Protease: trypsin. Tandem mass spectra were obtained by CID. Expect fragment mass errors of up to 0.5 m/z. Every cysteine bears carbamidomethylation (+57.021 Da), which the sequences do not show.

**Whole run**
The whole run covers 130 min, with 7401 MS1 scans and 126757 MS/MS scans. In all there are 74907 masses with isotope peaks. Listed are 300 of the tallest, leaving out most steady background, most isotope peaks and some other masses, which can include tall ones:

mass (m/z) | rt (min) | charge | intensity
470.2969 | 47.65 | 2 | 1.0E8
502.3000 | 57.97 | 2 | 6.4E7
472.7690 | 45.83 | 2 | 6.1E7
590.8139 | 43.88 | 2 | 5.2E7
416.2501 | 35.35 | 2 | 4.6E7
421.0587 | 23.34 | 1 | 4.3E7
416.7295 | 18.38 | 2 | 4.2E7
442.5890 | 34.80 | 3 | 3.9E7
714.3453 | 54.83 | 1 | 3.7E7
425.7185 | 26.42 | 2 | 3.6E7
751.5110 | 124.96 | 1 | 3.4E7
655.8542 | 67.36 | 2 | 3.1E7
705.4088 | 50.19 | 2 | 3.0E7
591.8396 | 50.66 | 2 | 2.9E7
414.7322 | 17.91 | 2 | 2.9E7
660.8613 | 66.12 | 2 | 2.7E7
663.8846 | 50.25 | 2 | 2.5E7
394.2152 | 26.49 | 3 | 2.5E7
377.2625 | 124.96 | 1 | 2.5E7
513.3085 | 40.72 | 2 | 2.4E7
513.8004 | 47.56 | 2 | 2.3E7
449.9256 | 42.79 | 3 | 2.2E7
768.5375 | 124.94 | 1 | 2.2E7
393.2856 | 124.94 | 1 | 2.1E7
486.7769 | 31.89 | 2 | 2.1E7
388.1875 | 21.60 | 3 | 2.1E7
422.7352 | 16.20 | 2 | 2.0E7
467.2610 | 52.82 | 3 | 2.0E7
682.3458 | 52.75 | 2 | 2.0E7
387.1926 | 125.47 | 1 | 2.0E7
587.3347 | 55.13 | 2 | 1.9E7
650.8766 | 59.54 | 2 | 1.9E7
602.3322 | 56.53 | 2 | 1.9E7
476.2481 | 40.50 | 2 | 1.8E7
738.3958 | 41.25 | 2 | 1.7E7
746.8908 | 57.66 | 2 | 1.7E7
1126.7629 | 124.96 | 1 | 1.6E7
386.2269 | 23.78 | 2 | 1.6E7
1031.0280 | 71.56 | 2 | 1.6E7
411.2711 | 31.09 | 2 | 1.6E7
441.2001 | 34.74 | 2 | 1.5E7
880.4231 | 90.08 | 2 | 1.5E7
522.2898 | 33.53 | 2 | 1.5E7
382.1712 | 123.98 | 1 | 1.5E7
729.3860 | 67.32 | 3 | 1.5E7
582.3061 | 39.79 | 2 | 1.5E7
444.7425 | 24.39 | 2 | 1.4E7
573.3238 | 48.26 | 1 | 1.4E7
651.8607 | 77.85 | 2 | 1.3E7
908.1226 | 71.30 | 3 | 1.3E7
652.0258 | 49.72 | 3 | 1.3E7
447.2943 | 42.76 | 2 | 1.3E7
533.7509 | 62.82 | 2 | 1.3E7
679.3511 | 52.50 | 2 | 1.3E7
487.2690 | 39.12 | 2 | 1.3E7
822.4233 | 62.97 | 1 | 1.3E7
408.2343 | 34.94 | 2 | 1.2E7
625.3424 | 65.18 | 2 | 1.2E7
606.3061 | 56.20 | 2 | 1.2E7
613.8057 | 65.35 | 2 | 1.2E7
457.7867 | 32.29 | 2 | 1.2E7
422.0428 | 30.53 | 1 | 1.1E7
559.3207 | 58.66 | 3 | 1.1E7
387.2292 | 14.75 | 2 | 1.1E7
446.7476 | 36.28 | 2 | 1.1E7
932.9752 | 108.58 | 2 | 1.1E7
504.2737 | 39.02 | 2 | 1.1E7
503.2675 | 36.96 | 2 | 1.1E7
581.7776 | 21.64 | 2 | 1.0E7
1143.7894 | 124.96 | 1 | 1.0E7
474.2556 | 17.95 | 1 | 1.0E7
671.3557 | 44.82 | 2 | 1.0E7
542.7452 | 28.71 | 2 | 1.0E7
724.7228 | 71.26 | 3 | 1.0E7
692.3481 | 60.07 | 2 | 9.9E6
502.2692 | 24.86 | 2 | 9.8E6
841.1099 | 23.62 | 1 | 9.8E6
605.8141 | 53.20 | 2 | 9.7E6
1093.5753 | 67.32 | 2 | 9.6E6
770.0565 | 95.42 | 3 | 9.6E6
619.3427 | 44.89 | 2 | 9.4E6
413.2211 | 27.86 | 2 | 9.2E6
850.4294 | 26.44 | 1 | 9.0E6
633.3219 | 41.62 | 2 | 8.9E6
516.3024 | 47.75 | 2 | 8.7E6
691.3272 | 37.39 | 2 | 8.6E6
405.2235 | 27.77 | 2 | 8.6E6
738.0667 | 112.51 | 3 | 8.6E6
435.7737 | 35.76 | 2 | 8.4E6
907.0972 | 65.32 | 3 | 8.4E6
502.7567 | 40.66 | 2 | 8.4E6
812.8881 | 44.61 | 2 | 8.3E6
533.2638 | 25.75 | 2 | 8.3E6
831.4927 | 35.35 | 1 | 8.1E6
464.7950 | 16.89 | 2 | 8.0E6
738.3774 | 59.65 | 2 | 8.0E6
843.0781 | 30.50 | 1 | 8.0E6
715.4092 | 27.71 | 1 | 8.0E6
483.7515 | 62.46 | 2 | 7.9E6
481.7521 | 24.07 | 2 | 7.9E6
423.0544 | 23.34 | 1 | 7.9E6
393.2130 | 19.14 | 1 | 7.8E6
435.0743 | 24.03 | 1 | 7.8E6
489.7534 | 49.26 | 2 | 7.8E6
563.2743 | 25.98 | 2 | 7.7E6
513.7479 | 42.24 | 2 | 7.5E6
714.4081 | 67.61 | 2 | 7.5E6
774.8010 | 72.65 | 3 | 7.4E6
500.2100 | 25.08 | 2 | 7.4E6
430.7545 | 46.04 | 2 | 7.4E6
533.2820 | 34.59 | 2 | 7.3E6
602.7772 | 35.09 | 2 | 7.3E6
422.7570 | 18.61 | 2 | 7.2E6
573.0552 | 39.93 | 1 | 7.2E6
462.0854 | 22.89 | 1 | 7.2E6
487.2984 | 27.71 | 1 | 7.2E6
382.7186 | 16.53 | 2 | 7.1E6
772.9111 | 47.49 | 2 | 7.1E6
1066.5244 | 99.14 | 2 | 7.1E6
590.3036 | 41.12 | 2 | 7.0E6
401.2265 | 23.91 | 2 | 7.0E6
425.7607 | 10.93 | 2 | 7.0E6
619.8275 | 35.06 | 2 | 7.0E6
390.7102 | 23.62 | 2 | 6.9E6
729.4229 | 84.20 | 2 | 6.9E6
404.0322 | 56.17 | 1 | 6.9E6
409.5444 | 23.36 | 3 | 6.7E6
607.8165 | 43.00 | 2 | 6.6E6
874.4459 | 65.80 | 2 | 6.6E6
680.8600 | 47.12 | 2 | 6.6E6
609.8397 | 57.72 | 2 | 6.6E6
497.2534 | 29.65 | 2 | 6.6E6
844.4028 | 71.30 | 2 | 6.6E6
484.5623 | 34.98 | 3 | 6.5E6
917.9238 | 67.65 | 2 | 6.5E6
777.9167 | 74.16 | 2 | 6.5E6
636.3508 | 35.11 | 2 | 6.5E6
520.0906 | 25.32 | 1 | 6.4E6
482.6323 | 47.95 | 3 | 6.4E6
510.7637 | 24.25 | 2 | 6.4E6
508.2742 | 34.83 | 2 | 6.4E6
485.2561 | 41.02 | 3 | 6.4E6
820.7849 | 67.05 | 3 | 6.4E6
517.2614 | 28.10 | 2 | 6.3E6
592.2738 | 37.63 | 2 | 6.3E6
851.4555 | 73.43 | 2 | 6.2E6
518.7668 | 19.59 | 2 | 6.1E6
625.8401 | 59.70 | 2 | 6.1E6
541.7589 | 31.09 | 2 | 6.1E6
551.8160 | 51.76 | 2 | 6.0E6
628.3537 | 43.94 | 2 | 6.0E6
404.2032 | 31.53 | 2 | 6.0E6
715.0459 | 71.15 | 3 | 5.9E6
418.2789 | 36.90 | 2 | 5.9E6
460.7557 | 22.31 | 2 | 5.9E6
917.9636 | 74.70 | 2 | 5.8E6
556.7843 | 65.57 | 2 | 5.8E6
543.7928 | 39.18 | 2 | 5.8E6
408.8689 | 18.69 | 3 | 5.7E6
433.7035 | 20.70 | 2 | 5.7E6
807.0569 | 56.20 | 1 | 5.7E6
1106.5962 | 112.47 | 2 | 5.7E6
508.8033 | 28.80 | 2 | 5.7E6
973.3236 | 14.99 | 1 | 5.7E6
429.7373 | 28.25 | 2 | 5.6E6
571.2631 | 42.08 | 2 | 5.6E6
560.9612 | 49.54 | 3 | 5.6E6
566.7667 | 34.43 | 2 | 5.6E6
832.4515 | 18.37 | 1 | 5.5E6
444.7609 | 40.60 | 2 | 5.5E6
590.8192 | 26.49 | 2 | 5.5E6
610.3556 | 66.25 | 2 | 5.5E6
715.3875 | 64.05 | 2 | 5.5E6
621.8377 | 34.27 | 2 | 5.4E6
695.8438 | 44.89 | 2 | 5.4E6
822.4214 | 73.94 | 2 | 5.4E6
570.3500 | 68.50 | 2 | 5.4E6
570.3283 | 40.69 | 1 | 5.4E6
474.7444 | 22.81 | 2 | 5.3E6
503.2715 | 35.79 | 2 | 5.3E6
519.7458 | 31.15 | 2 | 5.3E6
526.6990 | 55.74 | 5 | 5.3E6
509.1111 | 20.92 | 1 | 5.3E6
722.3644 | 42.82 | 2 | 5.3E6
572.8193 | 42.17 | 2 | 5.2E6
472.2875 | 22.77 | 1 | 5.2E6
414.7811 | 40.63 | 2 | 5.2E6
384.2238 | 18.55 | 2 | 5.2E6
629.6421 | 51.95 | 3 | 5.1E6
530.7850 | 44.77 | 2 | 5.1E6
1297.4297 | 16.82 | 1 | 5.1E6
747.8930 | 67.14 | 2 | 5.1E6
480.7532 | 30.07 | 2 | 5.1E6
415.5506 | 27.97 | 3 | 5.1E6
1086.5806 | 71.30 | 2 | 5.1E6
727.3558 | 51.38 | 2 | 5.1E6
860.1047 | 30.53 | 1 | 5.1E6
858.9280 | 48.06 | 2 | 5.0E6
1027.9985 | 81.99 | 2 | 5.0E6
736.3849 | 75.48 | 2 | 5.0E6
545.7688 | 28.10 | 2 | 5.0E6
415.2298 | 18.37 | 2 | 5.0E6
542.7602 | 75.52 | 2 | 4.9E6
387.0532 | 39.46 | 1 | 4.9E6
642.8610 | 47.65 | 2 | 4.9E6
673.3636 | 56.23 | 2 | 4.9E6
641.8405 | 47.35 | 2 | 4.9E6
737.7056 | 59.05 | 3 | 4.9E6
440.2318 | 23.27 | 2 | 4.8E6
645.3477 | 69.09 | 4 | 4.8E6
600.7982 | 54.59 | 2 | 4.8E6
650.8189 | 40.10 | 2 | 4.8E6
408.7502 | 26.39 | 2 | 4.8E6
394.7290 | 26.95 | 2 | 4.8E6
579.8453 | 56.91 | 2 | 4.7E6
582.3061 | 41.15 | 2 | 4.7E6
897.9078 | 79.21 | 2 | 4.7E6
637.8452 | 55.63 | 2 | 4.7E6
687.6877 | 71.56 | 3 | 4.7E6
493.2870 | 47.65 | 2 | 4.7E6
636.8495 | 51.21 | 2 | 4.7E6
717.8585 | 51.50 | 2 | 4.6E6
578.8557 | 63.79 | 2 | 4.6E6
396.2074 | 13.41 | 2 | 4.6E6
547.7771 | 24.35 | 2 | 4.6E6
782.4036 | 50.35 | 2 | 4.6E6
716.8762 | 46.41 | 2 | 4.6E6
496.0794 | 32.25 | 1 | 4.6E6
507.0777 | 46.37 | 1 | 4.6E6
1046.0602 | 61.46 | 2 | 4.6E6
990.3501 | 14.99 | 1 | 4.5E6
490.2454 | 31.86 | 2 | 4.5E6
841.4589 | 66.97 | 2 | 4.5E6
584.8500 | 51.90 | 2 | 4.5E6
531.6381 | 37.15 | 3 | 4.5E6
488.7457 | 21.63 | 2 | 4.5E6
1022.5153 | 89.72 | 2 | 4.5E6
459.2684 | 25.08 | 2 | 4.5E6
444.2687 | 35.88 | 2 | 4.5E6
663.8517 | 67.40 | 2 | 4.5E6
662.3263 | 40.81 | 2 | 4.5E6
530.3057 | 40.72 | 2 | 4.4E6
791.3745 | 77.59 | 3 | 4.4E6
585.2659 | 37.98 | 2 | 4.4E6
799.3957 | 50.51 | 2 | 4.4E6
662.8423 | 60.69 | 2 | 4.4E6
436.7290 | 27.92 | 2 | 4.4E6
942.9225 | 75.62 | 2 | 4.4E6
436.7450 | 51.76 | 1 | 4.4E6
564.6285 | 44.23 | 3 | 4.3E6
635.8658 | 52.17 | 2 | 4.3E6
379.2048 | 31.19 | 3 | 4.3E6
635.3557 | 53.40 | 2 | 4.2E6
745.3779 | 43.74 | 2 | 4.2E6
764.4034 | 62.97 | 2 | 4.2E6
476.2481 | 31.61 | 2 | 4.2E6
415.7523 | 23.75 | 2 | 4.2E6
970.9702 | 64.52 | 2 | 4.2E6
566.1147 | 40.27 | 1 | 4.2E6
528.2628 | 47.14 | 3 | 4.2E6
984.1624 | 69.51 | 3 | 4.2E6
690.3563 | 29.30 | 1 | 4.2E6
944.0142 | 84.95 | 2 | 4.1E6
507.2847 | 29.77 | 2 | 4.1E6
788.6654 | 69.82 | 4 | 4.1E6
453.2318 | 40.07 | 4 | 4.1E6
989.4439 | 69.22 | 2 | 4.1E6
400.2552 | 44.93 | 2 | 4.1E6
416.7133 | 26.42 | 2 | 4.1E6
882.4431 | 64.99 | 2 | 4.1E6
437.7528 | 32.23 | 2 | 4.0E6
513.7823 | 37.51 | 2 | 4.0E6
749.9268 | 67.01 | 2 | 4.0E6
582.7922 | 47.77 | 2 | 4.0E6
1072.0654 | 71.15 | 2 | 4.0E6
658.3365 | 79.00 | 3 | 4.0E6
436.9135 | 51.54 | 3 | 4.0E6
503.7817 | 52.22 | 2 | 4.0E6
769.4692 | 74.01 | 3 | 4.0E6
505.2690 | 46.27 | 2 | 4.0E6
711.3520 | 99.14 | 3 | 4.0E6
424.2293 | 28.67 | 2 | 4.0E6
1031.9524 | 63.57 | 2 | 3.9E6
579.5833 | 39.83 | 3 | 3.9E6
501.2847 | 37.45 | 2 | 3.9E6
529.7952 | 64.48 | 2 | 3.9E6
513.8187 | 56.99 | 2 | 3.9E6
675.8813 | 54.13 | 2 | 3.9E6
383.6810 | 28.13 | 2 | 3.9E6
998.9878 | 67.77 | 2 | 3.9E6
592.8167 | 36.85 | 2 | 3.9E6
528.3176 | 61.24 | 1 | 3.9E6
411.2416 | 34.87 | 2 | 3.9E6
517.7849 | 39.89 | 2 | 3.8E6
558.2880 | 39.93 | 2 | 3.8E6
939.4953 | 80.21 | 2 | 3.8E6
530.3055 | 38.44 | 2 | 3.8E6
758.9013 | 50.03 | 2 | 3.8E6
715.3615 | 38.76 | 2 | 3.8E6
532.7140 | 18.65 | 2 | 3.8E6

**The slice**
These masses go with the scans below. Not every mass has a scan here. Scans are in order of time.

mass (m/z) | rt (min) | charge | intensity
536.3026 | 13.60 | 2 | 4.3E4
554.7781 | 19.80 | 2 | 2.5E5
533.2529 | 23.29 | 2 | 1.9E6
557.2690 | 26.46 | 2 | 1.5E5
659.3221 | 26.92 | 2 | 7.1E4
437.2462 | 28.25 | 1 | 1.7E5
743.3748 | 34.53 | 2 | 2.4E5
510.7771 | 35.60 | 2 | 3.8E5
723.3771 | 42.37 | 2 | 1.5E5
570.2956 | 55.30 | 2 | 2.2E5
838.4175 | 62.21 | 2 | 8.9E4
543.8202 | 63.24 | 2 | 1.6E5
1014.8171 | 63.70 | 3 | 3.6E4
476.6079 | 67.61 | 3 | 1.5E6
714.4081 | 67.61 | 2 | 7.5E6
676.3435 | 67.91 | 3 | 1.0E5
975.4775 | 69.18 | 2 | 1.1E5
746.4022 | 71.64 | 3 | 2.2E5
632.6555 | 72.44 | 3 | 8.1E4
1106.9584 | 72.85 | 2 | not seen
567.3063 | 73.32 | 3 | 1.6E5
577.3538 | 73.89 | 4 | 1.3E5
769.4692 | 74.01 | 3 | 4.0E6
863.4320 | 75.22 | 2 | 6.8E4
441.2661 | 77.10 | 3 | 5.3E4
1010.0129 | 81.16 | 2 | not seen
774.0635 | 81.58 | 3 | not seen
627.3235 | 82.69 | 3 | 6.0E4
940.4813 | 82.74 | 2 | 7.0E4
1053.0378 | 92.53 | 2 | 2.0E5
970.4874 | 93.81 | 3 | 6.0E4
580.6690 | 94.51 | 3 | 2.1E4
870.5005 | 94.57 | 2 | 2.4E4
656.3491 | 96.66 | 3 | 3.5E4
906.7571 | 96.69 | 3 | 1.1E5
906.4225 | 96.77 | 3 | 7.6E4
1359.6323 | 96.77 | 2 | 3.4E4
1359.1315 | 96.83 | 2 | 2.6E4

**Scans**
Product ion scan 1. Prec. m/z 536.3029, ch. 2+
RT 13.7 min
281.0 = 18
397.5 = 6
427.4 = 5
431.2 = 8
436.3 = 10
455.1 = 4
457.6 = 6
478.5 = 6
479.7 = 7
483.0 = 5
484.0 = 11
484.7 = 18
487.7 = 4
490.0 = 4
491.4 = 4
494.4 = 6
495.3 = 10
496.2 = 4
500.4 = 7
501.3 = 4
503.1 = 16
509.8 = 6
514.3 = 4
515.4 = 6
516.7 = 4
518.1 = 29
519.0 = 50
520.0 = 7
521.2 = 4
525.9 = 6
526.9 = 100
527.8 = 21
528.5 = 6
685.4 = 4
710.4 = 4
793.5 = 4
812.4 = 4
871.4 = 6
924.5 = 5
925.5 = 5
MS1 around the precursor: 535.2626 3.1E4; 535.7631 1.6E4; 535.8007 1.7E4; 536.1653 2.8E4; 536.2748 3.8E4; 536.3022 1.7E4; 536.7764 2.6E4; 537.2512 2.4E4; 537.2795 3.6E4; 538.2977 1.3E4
Putative peptide: RPENAAATIK with an M+1 precursor
Probability: 45%
Alternatives: another sequence or form - 55%
Peak assignments: 503.1 y5, 526.9 p-H2O^2+, 710.4 b7, 793.5 b8-H2O, 924.5 b9

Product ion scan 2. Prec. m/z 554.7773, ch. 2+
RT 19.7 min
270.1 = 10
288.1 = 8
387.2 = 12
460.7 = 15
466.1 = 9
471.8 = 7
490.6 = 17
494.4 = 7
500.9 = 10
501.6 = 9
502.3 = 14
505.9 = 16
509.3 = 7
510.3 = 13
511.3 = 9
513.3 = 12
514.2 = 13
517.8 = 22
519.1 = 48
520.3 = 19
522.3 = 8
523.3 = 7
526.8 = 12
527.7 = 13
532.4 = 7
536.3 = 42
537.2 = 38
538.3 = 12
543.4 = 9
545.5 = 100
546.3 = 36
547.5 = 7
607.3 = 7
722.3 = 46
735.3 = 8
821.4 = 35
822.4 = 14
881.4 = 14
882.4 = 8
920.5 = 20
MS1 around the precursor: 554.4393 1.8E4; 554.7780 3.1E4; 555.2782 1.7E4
Putative peptide: STVVDSATGGSK
Probability: 99%
Alternatives: none found
Peak assignments: 270.1 b3-H2O, 288.1 b3, 387.2 b4, 460.7 y10^2+, 502.3 b5, 520.3 y6, 545.5 p-H2O^2+, 607.3 y7, 722.3 y8, 821.4 y9, 822.4 y9 iso1, 920.5 y10

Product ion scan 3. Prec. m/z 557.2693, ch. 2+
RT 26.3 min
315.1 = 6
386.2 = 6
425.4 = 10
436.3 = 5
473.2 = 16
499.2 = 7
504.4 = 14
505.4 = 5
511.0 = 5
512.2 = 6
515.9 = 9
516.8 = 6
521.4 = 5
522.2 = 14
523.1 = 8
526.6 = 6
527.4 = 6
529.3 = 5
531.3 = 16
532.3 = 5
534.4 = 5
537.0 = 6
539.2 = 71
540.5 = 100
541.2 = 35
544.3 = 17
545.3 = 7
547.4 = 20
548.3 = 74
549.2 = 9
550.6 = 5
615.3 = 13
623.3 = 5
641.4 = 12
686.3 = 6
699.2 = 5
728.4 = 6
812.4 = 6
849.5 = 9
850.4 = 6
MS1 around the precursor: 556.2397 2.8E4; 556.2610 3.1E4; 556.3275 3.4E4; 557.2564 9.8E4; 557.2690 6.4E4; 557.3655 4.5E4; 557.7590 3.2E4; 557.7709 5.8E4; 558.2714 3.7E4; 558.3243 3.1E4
Putative peptide: YTYAAASPGGR
Probability: 99%
Alternatives: none found
Peak assignments: 386.2 y4, 425.4 y9^2+, 473.2 y5, 499.2 b4, 544.3 y6, 545.3 y6 iso1, 548.3 p-H2O^2+, 615.3 y7, 623.3 b6-H2O, 641.4 b6, 686.3 y8, 728.4 b7, 849.5 y9, 850.4 y9 iso1

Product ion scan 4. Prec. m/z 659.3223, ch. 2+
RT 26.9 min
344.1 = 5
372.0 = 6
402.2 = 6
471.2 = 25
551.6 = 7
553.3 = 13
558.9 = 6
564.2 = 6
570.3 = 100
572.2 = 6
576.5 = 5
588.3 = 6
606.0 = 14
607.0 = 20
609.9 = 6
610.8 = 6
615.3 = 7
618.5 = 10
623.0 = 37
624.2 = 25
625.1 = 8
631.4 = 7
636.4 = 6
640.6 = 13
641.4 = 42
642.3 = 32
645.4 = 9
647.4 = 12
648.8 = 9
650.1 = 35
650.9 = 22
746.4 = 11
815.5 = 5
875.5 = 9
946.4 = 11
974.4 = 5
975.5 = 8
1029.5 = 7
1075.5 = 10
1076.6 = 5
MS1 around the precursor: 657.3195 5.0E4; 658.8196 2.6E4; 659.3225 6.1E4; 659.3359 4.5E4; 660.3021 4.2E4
Putative peptide: NQEAETGSVIGGR
Probability: 99%
Alternatives: none found
Peak assignments: 344.1 a3, 372.0 b3, 402.2 y4, 572.2 b5, 588.3 y6, 645.4 y7, 650.1 p-H2O^2+, 746.4 y8, 875.5 y9, 946.4 y10, 1029.5 b10, 1075.5 y11, 1076.6 y11 iso1

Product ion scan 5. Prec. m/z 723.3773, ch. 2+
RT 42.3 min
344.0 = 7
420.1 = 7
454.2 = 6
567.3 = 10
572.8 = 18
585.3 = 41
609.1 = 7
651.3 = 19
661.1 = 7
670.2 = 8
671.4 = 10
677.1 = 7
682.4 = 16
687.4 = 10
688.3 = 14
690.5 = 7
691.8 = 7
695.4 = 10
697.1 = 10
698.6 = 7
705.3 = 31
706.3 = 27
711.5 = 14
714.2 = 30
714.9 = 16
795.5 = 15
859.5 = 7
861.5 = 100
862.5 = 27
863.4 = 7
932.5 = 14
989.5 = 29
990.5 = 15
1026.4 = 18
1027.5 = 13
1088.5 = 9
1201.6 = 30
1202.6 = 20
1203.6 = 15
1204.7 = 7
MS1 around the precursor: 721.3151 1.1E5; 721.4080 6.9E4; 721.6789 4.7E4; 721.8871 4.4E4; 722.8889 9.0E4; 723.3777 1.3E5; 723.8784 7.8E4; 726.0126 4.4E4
Putative peptide: LDDLGAPISTSQTK
Probability: 99%
Alternatives: none found
Peak assignments: 344.0 b3, 567.3 b6-H2O, 585.3 b6, 651.3 y6, 682.4 b7, 714.2 p-H2O^2+, 795.5 b8, 861.5 y8, 862.5 y8 iso1, 932.5 y9, 989.5 y10, 990.5 y10 iso1

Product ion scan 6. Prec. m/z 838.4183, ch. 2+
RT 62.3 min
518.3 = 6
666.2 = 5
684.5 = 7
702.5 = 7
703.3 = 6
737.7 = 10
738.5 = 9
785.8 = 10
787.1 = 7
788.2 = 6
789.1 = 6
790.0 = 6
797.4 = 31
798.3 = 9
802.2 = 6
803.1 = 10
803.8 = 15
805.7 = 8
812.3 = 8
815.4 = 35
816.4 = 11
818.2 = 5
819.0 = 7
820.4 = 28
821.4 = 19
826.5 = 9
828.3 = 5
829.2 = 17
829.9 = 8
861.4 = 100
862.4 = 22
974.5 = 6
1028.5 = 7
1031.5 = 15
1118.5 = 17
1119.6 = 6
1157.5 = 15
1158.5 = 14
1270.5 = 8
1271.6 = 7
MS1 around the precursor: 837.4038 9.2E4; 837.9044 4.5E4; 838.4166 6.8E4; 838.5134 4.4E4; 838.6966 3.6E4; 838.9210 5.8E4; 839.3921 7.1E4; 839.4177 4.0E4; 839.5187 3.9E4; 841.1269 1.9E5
Putative peptide: EEEGLSGIPAFQSVGR
Probability: 90%
Alternatives: none found
Peak assignments: 797.4 b8-H2O, 798.3 b8-H2O iso1, 815.4 b8, 816.4 b8 iso1, 829.2 p-H2O^2+, 861.4 y8, 862.4 y8 iso1, 974.5 y9, 1031.5 y10, 1118.5 y11, 1119.6 y11 iso1

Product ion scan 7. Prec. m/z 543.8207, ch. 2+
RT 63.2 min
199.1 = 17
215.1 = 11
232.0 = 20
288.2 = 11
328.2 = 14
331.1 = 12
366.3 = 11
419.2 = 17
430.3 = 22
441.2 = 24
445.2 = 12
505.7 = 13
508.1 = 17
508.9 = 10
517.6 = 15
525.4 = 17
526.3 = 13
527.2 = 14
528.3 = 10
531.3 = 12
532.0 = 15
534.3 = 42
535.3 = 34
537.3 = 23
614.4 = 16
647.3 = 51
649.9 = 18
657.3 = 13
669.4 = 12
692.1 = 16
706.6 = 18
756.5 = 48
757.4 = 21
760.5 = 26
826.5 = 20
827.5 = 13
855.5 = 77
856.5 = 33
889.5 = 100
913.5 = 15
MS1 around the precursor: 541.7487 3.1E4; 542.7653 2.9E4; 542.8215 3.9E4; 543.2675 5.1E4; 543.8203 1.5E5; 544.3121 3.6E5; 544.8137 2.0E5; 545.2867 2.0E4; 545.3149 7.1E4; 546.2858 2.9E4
Putative peptide: ACVNVLGLLK
Probability: 99%
Alternatives: none found
Peak assignments: 232.0 b2, 331.1 b3, 430.3 y4, 445.2 b4, 527.2 b5-NH3, 534.3 p-H2O^2+, 657.3 b6, 756.5 y7, 757.4 y7 iso1, 855.5 y8, 856.5 y8 iso1

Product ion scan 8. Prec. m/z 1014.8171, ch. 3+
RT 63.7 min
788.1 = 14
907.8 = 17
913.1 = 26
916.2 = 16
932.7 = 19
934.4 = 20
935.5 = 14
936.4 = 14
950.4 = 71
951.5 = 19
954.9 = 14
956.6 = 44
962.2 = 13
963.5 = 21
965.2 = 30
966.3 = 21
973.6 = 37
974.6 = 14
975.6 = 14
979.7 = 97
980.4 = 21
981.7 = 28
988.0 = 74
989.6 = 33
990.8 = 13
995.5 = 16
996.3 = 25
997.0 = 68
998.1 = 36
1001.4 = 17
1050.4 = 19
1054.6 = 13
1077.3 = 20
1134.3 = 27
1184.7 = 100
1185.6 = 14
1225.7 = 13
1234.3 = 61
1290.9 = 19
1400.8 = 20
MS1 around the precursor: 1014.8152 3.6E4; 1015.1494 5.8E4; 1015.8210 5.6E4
Putative peptide: LEGYLVTNQISSYCNHIN(+0.98)GVAGQSFNR
Probability: 75%
Alternatives: LEGYLVTNQISSYCNHINGVAGQSFN(+0.98)R - 5%; another sequence or form - 20%
Peak assignments (best match): 788.1 y14^2+, 913.1 y16^2+, 934.4 y25^3+, 956.6 y17^2+, 988.0 b17-H2O^2+, 997.0 b17^2+, 1001.4 b9-NH3, 1050.4 y10, 1054.6 b18^2+, 1077.3 y19^2+, 1134.3 y20^2+, 1184.7 y21^2+, 1234.3 y22^2+, 1290.9 y23^2+, 1400.8 y25^2+

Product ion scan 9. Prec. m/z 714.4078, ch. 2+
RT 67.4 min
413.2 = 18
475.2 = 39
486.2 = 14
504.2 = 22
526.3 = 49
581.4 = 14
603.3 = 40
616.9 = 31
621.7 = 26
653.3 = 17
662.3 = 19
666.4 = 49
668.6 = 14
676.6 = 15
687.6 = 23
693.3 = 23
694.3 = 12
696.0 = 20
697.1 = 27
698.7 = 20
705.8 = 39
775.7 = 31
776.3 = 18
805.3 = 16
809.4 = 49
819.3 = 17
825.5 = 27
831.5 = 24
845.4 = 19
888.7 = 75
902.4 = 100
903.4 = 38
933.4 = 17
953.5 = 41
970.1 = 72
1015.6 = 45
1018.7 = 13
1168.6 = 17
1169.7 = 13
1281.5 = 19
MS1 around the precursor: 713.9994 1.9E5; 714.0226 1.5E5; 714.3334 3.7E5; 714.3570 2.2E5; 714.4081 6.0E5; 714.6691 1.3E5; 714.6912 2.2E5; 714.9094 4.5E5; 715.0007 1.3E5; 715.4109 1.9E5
Putative peptide: ADLILGEIQSQIK
Probability: 99%
Alternatives: none found
Peak assignments: 413.2 b4, 475.2 y4, 526.3 b5, 603.3 y5, 621.7 y11^2+, 705.8 p-H2O^2+, 825.5 b8, 845.4 y7, 902.4 y8, 903.4 y8 iso1, 953.5 b9, 1015.6 y9, 1168.6 b11, 1169.7 b11 iso1

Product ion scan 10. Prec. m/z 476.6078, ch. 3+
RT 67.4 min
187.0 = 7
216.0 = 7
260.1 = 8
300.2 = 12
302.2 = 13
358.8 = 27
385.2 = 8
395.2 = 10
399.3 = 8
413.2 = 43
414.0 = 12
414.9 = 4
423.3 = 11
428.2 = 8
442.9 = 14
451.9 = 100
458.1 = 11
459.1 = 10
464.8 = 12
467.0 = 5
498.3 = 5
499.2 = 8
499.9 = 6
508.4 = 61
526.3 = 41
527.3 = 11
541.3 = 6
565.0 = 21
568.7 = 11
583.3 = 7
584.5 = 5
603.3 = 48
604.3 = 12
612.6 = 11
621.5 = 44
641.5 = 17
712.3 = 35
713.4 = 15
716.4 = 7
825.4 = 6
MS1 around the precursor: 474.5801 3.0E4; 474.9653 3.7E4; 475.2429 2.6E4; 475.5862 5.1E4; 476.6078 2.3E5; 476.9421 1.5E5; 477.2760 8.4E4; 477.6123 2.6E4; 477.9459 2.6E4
Same neutral mass as scan 9, at another charge and at about the same time. Shared peaks include scan 9's b5, b8, y5 and y11^2+.
Putative peptide: ADLILGEIQSQIK
Probability: 99%
Alternatives: none found
Peak assignments: 187.0 b2, 260.1 y2, 300.2 b3, 302.2 y5^2+, 358.8 y6^2+, 385.2 a4, 395.2 b4-H2O, 413.2 b4 or b8^2+, 423.3 y7^2+, 442.9 y8-H2O^2+, 451.9 y8^2+, 498.3 a5, 499.2 y9-H2O^2+, 508.4 y9^2+, 526.3 b5, 527.3 b5 iso1, 565.0 y10^2+, 583.3 b6, 603.3 y5, 604.3 y5 iso1, 621.5 y11^2+, 641.5 b12^2+, 712.3 b7, 713.4 b7 iso1, 716.4 y6, 825.4 b8

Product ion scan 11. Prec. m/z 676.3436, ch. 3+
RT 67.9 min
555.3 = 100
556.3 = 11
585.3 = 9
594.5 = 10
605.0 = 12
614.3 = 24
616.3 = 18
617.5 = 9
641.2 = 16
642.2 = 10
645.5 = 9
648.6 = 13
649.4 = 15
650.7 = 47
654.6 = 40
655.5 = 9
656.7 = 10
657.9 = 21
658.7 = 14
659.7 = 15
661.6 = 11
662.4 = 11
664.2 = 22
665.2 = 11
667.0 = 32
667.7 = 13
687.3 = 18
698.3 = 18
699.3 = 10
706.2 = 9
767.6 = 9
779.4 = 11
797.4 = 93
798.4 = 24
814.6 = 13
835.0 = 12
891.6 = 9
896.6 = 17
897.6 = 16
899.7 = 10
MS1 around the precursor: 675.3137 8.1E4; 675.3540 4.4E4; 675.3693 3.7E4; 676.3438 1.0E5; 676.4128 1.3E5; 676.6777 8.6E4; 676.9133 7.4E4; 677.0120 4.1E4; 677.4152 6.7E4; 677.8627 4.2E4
Putative peptide: FSLDLHQQEEIAQEIAR
Probability: 90%
Alternatives: none found
Peak assignments: 614.3 b10^2+, 616.3 y5, 617.5 y5 iso1, 657.9 y11^2+, 687.3 y6, 835.0 b14^2+, 891.6 b15^2+

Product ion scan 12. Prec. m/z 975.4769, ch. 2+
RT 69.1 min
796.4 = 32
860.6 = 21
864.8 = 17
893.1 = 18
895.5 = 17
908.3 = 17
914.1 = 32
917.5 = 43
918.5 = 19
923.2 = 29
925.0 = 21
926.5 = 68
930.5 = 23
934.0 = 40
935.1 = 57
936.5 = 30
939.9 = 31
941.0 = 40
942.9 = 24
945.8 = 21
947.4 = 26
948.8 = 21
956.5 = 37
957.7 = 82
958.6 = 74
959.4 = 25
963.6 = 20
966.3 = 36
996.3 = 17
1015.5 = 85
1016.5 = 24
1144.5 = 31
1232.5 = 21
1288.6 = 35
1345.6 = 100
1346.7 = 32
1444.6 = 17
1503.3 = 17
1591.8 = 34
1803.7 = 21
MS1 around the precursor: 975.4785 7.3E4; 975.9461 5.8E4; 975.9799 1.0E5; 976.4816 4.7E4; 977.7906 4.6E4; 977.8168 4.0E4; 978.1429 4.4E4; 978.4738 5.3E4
Putative peptide: STAVFVGGSEPWEDELVK
Probability: 99%
Alternatives: none found
Peak assignments: 796.4 y14^2+, 917.5 b10-H2O, 918.5 y7, 923.2 y17-H2O^2+, 966.3 p-H2O^2+, 1015.5 y8, 1016.5 y8 iso1, 1144.5 y9, 1288.6 y11, 1345.6 y12, 1346.7 y12 iso1, 1444.6 y13, 1591.8 y14, 1803.7 b17

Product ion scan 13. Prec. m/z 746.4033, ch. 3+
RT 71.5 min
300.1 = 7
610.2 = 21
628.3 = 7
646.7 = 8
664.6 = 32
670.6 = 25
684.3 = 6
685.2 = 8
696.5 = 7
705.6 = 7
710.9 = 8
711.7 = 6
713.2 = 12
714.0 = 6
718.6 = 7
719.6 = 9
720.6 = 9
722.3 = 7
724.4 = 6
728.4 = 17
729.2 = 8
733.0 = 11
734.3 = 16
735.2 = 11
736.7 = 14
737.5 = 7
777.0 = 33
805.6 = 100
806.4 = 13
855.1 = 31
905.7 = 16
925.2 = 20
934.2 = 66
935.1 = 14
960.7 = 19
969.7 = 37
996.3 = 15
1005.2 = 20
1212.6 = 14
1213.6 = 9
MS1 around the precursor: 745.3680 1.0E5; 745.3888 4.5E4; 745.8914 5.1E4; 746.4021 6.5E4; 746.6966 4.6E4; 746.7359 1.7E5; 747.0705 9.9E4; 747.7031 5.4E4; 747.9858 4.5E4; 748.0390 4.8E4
Putative peptide: DLAAGTVGGAAQLVVGHPFDTIK
Probability: 90%
Alternatives: none found
Peak assignments: 300.1 b3, 610.2 b7-H2O, 628.3 b7, 646.7 y20^3+, 664.6 y21-H2O^3+, 670.6 y21^3+, 685.2 b8, 713.2 y13^2+, 720.6 y6, 724.4 b9-H2O, 777.0 y15^2+, 805.6 y16^2+, 855.1 y17^2+, 905.7 y18^2+, 925.2 y19-H2O^2+, 934.2 y19^2+, 960.7 y20-H2O^2+, 969.7 y20^2+, 1005.2 y21^2+

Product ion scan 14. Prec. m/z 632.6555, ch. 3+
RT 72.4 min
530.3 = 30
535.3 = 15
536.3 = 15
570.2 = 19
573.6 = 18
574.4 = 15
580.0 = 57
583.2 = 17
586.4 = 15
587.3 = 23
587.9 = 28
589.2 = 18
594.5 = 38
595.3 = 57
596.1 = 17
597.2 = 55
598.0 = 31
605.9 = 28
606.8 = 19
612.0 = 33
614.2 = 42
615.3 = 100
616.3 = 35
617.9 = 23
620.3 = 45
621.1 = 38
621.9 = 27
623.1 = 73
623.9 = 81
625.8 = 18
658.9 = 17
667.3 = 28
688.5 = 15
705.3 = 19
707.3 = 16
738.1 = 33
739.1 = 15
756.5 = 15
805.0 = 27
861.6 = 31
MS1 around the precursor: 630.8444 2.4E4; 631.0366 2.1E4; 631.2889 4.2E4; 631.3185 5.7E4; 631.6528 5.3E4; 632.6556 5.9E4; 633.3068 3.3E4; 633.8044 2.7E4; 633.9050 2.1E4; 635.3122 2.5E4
Putative peptide: LQAM(+15.99)ASELQAVASEYLR
Probability: 90%
Alternatives: none found
Peak assignments: 530.3 b10^2+, 580.0 y4, 615.3 b12^2+, 617.9 b6, 658.9 b13^2+, 738.1 y6, 739.1 y6 iso1, 861.6 b16^2+

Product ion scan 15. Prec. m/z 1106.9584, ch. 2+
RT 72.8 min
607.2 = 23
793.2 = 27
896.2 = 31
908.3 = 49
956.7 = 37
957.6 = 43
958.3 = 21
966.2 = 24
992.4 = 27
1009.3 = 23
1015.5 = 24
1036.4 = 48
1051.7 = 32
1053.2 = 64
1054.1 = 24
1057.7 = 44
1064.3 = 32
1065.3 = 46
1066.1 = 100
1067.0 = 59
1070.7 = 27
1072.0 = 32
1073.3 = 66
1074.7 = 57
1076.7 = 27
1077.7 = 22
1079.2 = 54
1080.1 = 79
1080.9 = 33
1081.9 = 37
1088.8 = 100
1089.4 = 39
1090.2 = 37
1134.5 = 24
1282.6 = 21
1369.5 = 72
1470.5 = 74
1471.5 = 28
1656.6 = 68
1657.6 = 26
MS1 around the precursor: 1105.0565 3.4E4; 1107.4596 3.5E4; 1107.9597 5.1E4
Putative peptide: DNLTLWTSDMQDDAGDEMR
Probability: 99%
Alternatives: none found
Peak assignments: 607.2 y5, 793.2 y7, 908.3 y8, 992.4 y17^2+, 1036.4 y9, 1282.6 y11, 1369.5 y12, 1470.5 y13, 1471.5 y13 iso1, 1656.6 y14, 1657.6 y14 iso1

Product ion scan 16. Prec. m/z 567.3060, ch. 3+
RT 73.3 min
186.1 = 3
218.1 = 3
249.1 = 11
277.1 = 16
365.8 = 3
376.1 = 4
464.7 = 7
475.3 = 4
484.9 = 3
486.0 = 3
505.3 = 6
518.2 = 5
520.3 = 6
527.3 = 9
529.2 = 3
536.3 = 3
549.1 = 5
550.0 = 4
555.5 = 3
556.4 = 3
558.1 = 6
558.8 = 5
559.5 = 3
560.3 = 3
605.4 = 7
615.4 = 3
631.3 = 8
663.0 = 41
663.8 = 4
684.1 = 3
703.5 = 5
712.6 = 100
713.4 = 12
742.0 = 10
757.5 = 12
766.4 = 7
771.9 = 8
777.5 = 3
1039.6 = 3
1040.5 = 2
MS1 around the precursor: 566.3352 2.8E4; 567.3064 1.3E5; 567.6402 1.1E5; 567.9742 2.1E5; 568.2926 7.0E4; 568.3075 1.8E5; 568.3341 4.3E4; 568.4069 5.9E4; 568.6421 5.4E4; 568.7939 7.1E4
Putative peptide: FEVN(+0.98)GIPHLVFLDAK
Probability: 90%
Alternatives: none found
Peak assignments: 218.1 y2, 249.1 a2, 277.1 b2, 376.1 b3, 605.4 y11^2+, 663.0 y12^2+, 712.6 y13^2+, 742.0 b13^2+, 1039.6 y9

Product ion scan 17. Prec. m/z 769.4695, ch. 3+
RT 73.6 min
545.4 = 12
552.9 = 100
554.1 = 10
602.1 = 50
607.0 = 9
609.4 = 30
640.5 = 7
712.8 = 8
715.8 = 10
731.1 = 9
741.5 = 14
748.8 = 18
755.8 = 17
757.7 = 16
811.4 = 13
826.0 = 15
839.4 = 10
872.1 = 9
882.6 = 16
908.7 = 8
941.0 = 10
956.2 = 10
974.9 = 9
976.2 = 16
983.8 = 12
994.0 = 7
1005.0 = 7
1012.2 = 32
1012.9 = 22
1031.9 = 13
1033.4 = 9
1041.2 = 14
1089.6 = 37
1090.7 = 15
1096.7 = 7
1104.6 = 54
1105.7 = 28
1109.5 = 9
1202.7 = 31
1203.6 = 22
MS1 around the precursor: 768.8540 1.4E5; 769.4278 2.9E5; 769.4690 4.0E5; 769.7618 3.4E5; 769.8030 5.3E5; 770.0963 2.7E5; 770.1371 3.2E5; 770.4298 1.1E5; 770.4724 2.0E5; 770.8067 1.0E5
Putative peptide: LLAGVTIAHGGVIPNINPVLLPK
Probability: 60%
Alternatives: LLAGVTIAHGGVLPNINPVLLPK - 25%
Peak assignments (best match): 545.4 b12^2+, 552.9 y10^2+, 602.1 b13^2+, 609.4 y11^2+, 640.5 a7, 715.8 y14^2+, 1005.0 y20^2+, 1089.6 b12, 1090.7 b12 iso1, 1104.6 y10, 1105.7 y10 iso1, 1202.7 b13, 1203.6 b13 iso1

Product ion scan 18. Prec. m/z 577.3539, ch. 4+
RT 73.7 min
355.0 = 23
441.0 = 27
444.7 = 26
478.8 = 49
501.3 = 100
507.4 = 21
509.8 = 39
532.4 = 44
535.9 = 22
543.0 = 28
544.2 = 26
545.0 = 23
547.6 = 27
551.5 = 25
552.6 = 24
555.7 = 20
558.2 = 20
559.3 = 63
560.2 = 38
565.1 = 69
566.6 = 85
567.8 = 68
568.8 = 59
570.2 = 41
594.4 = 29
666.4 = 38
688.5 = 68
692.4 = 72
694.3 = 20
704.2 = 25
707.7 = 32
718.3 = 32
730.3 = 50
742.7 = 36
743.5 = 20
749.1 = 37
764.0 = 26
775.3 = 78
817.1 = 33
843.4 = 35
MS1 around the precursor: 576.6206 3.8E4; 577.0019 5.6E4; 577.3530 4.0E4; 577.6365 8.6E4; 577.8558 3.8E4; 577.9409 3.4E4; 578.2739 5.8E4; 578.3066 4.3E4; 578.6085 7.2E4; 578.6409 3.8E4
Putative peptide: LLAGVTIAHGGVIPNINPVLLPK
Probability: 60%
Alternatives: LLAGVTIAHGGVLPNINPVLLPK - 25%
Peak assignments (best match): 355.0 b4, 551.5 y5-H2O, 666.4 y6, 694.3 y21^3+, 707.7 b15^2+, 764.0 b16^2+

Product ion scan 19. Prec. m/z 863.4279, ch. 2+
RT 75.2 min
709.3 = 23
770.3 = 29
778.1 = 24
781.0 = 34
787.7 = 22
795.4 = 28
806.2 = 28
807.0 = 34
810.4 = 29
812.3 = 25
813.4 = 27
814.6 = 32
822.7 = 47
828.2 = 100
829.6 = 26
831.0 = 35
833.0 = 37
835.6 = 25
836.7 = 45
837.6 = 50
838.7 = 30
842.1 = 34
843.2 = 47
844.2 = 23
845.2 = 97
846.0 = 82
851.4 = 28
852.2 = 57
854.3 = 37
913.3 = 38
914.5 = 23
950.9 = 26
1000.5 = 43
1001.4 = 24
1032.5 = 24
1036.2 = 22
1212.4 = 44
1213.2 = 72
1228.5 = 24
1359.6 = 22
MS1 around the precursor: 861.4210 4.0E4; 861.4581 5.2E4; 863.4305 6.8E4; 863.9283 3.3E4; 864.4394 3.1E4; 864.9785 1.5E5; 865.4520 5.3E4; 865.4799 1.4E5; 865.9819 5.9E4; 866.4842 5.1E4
Putative peptide: GPIVMDLSGFTEQGFK
Probability: 90%
Alternatives: none found
Peak assignments: 709.3 y6, 795.4 b8-H2O, 813.4 b8, 854.3 p-H2O^2+, 913.3 y8, 914.5 y8 iso1, 1000.5 y9, 1001.4 y9 iso1, 1228.5 y11, 1359.6 y12

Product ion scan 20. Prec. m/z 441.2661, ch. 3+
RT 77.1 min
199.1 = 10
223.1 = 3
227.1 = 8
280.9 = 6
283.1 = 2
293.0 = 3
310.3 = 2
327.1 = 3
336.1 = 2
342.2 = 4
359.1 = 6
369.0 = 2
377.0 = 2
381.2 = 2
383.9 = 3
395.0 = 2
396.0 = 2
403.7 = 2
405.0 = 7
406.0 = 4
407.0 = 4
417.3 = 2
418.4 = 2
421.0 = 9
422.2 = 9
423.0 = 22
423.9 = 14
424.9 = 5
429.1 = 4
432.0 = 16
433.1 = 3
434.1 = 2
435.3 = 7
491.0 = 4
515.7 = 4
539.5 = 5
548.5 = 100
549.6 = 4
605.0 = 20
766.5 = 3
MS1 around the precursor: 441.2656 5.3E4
Putative peptide: LLDTLLDLIHR
Probability: 99%
Alternatives: none found
Peak assignments: 199.1 a2, 227.1 b2, 327.1 y5^2+, 342.2 b3, 548.5 y9^2+, 605.0 y10^2+

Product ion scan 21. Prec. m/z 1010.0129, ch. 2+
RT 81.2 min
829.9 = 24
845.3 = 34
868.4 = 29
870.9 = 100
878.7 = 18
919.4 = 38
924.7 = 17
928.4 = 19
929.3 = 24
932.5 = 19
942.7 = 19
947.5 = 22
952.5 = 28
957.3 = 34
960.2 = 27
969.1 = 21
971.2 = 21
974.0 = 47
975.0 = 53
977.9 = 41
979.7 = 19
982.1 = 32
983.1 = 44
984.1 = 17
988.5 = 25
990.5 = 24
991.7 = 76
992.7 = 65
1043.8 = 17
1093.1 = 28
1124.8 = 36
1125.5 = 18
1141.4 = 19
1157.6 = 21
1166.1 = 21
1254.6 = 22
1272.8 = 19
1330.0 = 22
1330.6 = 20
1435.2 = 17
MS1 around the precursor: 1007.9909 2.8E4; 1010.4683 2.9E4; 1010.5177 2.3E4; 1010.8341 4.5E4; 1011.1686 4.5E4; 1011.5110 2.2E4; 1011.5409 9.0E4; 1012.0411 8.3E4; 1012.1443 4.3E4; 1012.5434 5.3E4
Putative peptide: LGLPDVGLISYGEMVDQGR
Probability: 60%
Alternatives: another sequence or form - 40%
Peak assignments: 868.4 y16^2+, 878.7 b9, 947.5 b10-H2O, 1141.4 y10, 1254.6 y11

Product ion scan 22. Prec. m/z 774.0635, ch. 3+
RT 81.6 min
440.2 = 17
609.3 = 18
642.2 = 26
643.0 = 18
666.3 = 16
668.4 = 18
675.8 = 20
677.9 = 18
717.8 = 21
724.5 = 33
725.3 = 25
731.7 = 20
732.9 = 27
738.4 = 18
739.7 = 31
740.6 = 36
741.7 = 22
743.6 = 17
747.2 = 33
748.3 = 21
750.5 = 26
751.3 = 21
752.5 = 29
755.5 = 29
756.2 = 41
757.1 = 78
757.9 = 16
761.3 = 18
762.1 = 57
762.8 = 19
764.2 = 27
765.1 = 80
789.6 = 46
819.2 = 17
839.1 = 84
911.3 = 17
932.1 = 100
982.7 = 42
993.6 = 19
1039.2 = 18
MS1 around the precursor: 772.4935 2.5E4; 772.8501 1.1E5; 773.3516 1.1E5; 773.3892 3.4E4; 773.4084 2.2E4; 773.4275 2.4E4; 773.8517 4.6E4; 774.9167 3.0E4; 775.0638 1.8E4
Putative peptide: ENLTWVVQMLEHPSPAVDVR
Probability: 90%
Alternatives: none found
Peak assignments: 440.2 b4-H2O, 675.8 y12^2+, 739.7 y13^2+, 743.6 y7 or b6, 789.6 y14^2+ or b13^2+, 839.1 y15^2+, 932.1 y16^2+, 982.7 y17^2+, 1039.2 y18^2+

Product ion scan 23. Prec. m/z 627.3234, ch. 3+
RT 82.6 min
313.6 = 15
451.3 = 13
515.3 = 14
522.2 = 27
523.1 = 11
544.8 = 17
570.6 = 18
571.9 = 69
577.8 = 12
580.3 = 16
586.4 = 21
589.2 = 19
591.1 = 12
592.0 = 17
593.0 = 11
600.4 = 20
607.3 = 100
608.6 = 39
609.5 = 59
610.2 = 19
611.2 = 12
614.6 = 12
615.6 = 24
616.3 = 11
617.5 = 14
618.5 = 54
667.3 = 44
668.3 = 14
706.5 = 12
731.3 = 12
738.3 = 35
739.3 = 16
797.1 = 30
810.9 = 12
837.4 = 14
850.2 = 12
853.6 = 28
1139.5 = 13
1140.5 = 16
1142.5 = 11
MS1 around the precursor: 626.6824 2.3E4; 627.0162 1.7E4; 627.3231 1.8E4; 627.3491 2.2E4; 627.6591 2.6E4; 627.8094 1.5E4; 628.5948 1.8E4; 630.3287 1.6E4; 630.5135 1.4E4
Compared with scan 14, the neutral mass is about 16.00 Da lighter. The peaks in common include scan 14's y4 and y6. Moved by the same mass, divided by the ion's charge: that scan's b10^2+ to 522.2, b12^2+ to 607.3, b16^2+ to 853.6.
Putative peptide: LQAMASELQAVASEYLR
Probability: 90%
Alternatives: none found
Peak assignments: 451.3 y3, 515.3 b5, 522.2 b10^2+, 571.9 b11^2+, 580.3 y4, 607.3 b12^2+, 667.3 y5, 668.3 y5 iso1, 706.5 b14-H2O^2+, 731.3 b7, 738.3 y6, 739.3 y6 iso1, 797.1 b15^2+, 810.9 y15-H2O^2+, 837.4 y7, 853.6 b16^2+, 1142.5 b11

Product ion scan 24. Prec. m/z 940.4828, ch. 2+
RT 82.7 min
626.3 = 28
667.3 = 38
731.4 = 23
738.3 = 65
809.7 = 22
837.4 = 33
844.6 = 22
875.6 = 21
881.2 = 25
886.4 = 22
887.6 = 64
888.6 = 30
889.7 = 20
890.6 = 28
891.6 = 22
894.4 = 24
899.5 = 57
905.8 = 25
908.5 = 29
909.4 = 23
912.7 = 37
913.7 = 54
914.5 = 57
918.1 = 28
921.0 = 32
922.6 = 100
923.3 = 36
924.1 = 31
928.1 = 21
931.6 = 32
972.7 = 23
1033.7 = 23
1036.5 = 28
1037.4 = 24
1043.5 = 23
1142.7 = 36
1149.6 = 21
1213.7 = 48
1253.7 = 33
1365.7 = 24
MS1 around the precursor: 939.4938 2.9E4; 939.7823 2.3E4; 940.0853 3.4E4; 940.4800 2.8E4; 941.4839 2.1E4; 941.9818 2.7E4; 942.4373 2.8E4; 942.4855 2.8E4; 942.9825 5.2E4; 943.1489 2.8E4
Same neutral mass as scan 23, at another charge and at about the same time. Shared peaks include that scan's b7, b11, y5, y6 and y7.
Putative peptide: LQAMASELQAVASEYLR
Probability: 90%
Alternatives: none found
Peak assignments: 667.3 y5, 731.4 b7, 738.3 y6, 837.4 y7, 908.5 y8, 931.6 p-H2O^2+, 1036.5 y9, 1043.5 b10, 1142.7 b11, 1149.6 y10, 1213.7 b12, 1365.7 y12

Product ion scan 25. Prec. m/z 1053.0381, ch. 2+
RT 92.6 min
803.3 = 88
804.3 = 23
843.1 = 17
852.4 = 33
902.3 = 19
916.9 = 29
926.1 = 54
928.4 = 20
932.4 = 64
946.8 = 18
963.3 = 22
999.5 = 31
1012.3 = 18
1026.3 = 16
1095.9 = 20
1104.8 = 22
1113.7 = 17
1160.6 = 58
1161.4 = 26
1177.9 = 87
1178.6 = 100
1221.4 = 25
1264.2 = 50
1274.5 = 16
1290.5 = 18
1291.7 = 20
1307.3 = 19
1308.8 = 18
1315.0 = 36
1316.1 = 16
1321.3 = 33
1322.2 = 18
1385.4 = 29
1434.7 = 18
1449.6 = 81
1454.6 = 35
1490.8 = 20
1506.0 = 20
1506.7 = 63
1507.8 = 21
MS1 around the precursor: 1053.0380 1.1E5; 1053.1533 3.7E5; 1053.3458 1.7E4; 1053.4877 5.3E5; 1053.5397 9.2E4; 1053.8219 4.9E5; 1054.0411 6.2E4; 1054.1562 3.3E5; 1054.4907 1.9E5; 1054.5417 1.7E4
Putative peptide: DWTNVVVAYEPVWAIGTGK
Probability: 55%
Alternatives: another sequence or form - 45%
Peak assignments: 852.4 y16^2+, 928.4 y9, 1291.7 y12

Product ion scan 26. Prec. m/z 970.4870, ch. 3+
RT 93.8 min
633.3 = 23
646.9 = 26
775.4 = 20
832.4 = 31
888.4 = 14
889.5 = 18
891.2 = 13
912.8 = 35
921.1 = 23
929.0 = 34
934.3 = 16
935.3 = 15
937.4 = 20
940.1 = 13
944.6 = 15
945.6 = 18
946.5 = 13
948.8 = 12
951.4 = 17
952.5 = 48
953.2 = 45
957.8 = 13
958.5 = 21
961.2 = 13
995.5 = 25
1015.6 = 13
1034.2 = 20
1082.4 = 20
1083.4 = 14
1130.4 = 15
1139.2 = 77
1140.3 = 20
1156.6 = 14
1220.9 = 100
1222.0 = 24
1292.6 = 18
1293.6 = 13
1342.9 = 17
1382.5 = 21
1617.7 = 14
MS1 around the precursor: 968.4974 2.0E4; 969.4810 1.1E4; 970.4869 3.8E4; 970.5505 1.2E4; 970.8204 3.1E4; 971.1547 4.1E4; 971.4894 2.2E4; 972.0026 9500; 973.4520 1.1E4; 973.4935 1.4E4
Putative peptide: DQLIYPLTADQETEPLSYGGMVDLLK
Probability: 90%
Alternatives: none found
Peak assignments: 633.3 b5, 646.9 y12^2+, 775.4 y7, 832.4 y8, 944.6 b8, 995.5 y9, 1015.6 b9, 1034.2 y19^2+, 1082.4 y10, 1083.4 y10 iso1, 1130.4 b10, 1139.2 y21^2+, 1220.9 y22^2+, 1292.6 y12, 1293.6 y12 iso1, 1382.5 b25^2+, 1617.7 b14

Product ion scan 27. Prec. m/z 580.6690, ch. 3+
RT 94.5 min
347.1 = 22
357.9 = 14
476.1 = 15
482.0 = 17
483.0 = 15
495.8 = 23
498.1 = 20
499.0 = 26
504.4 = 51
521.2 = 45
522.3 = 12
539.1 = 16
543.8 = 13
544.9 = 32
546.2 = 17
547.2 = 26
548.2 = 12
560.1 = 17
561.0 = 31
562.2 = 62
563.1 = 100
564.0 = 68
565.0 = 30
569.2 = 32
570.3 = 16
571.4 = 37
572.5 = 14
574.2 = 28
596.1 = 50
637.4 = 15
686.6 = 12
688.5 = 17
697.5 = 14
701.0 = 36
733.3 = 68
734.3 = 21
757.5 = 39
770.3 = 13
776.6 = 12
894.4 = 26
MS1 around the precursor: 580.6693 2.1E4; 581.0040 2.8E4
Putative peptide: ILLPEALSGLWSLAEK
Probability: 99%
Alternatives: none found
Peak assignments: 347.1 y3, 495.8 y9^2+, 504.4 b10^2+, 547.2 y5, 548.2 y5 iso1, 637.4 b6, 688.5 b13-H2O^2+, 697.5 b13^2+, 701.0 y13^2+, 733.3 y6, 734.3 y6 iso1, 757.5 y14^2+, 894.4 b9

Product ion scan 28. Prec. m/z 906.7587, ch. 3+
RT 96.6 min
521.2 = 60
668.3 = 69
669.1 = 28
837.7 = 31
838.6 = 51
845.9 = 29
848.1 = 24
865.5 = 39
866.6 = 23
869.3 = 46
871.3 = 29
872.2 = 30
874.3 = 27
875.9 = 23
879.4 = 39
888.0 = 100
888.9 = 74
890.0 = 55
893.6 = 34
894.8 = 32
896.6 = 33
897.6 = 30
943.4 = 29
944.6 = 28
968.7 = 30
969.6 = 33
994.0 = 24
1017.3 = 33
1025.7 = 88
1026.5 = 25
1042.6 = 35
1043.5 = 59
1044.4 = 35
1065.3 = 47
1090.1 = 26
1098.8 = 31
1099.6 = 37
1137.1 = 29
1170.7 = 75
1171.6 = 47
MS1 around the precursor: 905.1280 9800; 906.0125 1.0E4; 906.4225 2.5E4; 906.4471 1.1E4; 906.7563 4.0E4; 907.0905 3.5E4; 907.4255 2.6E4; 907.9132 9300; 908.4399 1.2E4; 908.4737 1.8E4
Putative peptide: TYLPNPEQVQFEEVFDLFCEGR with an M+1 precursor
Probability: 90%
Alternatives: none found
Peak assignments: 521.2 y4, 668.3 y5, 669.1 y5 iso1, 838.6 y13^2+, 888.0 y14^2+, 896.6 y7, 943.4 b8, 1025.7 b17^2+, 1042.6 b9, 1043.5 y8, 1044.4 y8 iso1, 1065.3 y17^2+, 1090.1 b18-H2O^2+, 1170.7 y19^2+ or b10

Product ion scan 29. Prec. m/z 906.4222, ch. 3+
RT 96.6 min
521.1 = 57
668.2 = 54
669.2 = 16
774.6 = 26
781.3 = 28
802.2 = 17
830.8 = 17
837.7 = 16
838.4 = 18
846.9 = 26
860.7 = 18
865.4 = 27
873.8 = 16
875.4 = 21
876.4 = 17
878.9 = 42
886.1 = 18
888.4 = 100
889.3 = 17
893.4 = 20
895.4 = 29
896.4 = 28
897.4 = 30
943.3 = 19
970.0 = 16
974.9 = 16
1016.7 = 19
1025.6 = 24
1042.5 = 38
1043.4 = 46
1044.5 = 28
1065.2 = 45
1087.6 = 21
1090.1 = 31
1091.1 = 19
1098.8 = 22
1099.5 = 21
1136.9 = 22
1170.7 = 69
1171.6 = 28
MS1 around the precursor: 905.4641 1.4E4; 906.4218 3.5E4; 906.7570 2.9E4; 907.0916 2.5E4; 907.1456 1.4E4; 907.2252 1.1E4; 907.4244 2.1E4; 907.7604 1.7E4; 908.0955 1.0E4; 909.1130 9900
Putative peptide: TYLPNPEQVQFEEVFDLFCEGR
Probability: 90%
Alternatives: none found
Peak assignments: 521.1 y4, 668.2 y5, 669.2 y5 iso1, 774.6 y12^2+, 781.3 y6, 838.4 y13^2+, 888.4 y14^2+, 896.4 y7, 943.3 b8, 1016.7 y16^2+ or b17-H2O^2+, 1025.6 b17^2+, 1042.5 b9, 1043.4 y8, 1044.5 y8 iso1, 1065.2 y17^2+, 1090.1 b18-H2O^2+, 1099.5 b18^2+, 1170.7 y19^2+

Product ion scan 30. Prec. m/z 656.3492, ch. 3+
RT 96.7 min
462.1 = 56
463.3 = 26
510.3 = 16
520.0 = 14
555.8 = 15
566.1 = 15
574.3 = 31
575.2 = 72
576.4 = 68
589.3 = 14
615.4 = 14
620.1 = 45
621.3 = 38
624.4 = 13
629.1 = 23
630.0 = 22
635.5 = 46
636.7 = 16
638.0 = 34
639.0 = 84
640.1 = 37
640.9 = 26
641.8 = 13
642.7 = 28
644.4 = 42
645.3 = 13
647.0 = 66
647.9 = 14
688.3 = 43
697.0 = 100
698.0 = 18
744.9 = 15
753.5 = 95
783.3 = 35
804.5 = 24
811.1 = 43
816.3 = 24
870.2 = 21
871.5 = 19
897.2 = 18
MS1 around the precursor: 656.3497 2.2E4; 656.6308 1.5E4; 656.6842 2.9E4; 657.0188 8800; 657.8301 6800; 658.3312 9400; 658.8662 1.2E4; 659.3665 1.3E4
Putative peptide: AHQDVFNILLQLLDDGR
Probability: 99%
Alternatives: none found
Peak assignments: 462.1 y4, 520.0 b9^2+, 575.2 y5, 635.5 y11^2+, 688.3 y6, 697.0 b12^2+, 753.5 b13^2+, 811.1 b14^2+, 816.3 y7, 897.2 b16^2+

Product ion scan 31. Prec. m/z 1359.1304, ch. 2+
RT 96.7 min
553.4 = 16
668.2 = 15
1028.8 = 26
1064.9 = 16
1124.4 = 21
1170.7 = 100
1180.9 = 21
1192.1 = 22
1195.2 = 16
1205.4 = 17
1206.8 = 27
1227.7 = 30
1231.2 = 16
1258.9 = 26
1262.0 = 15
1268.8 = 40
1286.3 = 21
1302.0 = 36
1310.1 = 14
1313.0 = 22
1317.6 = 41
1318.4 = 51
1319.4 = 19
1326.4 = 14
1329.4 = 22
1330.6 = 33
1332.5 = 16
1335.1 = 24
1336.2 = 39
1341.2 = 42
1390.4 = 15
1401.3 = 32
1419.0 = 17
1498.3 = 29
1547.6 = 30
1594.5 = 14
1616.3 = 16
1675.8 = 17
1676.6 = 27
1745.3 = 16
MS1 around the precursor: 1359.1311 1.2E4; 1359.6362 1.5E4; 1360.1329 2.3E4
Putative peptide: TYLPNPEQVQFEEVFDLFCEGR
Probability: 60%
Alternatives: another sequence or form - 40%
Peak assignments: 668.2 y5, 1064.9 y17^2+, 1124.4 y9-H2O, 1170.7 y19^2+ or b10, 1317.6 b11, 1547.6 y12, 1675.8 y13

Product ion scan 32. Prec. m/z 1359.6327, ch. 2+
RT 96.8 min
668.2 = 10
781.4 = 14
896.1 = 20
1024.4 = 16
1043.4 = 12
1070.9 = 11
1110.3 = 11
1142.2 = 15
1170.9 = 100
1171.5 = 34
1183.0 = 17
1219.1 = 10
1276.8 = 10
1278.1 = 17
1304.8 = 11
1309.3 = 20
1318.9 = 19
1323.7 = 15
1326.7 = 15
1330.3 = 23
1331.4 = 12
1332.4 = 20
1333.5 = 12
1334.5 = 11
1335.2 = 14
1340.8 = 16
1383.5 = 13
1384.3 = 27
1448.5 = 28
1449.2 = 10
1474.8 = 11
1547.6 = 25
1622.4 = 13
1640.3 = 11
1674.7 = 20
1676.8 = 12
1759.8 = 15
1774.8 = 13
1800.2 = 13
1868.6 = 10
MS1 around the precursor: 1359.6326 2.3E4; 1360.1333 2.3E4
Putative peptide: TYLPNPEQVQFEEVFDLFCEGR with an M+1 precursor
Probability: 85%
Alternatives: another sequence or form - 15%
Peak assignments: 668.2 y5, 781.4 y6, 896.1 y7, 1024.4 b9-H2O, 1043.4 y8, 1170.9 y19^2+ or b10, 1383.5 y11-NH3, 1547.6 y12, 1674.7 b14, 1774.8 y14

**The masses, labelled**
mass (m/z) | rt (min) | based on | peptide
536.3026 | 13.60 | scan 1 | RPENAAATIK with an M+1 precursor (only a guess)
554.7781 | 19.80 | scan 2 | STVVDSATGGSK
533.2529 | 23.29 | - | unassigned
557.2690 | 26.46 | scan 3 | YTYAAASPGGR
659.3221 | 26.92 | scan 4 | NQEAETGSVIGGR
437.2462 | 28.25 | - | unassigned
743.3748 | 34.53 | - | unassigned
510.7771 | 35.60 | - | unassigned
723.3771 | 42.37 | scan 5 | LDDLGAPISTSQTK
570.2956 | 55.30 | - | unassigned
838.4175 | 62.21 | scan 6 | EEEGLSGIPAFQSVGR
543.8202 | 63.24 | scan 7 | ACVNVLGLLK
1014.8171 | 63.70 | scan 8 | LEGYLVTNQISSYCNHIN(+0.98)GVAGQSFNR (uncertain)
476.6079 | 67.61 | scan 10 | ADLILGEIQSQIK
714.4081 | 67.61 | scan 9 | ADLILGEIQSQIK
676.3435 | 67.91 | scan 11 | FSLDLHQQEEIAQEIAR
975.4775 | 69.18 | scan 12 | STAVFVGGSEPWEDELVK
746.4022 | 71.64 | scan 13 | DLAAGTVGGAAQLVVGHPFDTIK
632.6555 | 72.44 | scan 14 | LQAM(+15.99)ASELQAVASEYLR
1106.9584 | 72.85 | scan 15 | DNLTLWTSDMQDDAGDEMR
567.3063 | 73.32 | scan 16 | FEVN(+0.98)GIPHLVFLDAK
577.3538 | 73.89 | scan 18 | LLAGVTIAHGGVIPNINPVLLPK (I or L uncertain)
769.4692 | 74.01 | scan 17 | LLAGVTIAHGGVIPNINPVLLPK (I or L uncertain)
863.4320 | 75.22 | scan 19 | GPIVMDLSGFTEQGFK
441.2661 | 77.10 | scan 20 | LLDTLLDLIHR
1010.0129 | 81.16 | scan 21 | LGLPDVGLISYGEMVDQGR (uncertain)
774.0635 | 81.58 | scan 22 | ENLTWVVQMLEHPSPAVDVR
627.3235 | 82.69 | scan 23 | LQAMASELQAVASEYLR
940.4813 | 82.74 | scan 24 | LQAMASELQAVASEYLR
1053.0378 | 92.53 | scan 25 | DWTNVVVAYEPVWAIGTGK (uncertain)
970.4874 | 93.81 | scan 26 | DQLIYPLTADQETEPLSYGGMVDLLK
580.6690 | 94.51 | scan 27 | ILLPEALSGLWSLAEK
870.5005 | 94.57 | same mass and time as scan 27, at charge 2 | ILLPEALSGLWSLAEK
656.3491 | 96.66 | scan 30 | AHQDVFNILLQLLDDGR
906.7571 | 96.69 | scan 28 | TYLPNPEQVQFEEVFDLFCEGR with an M+1 precursor
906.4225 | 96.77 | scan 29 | TYLPNPEQVQFEEVFDLFCEGR
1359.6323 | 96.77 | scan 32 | TYLPNPEQVQFEEVFDLFCEGR with an M+1 precursor
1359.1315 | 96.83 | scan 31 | TYLPNPEQVQFEEVFDLFCEGR (uncertain)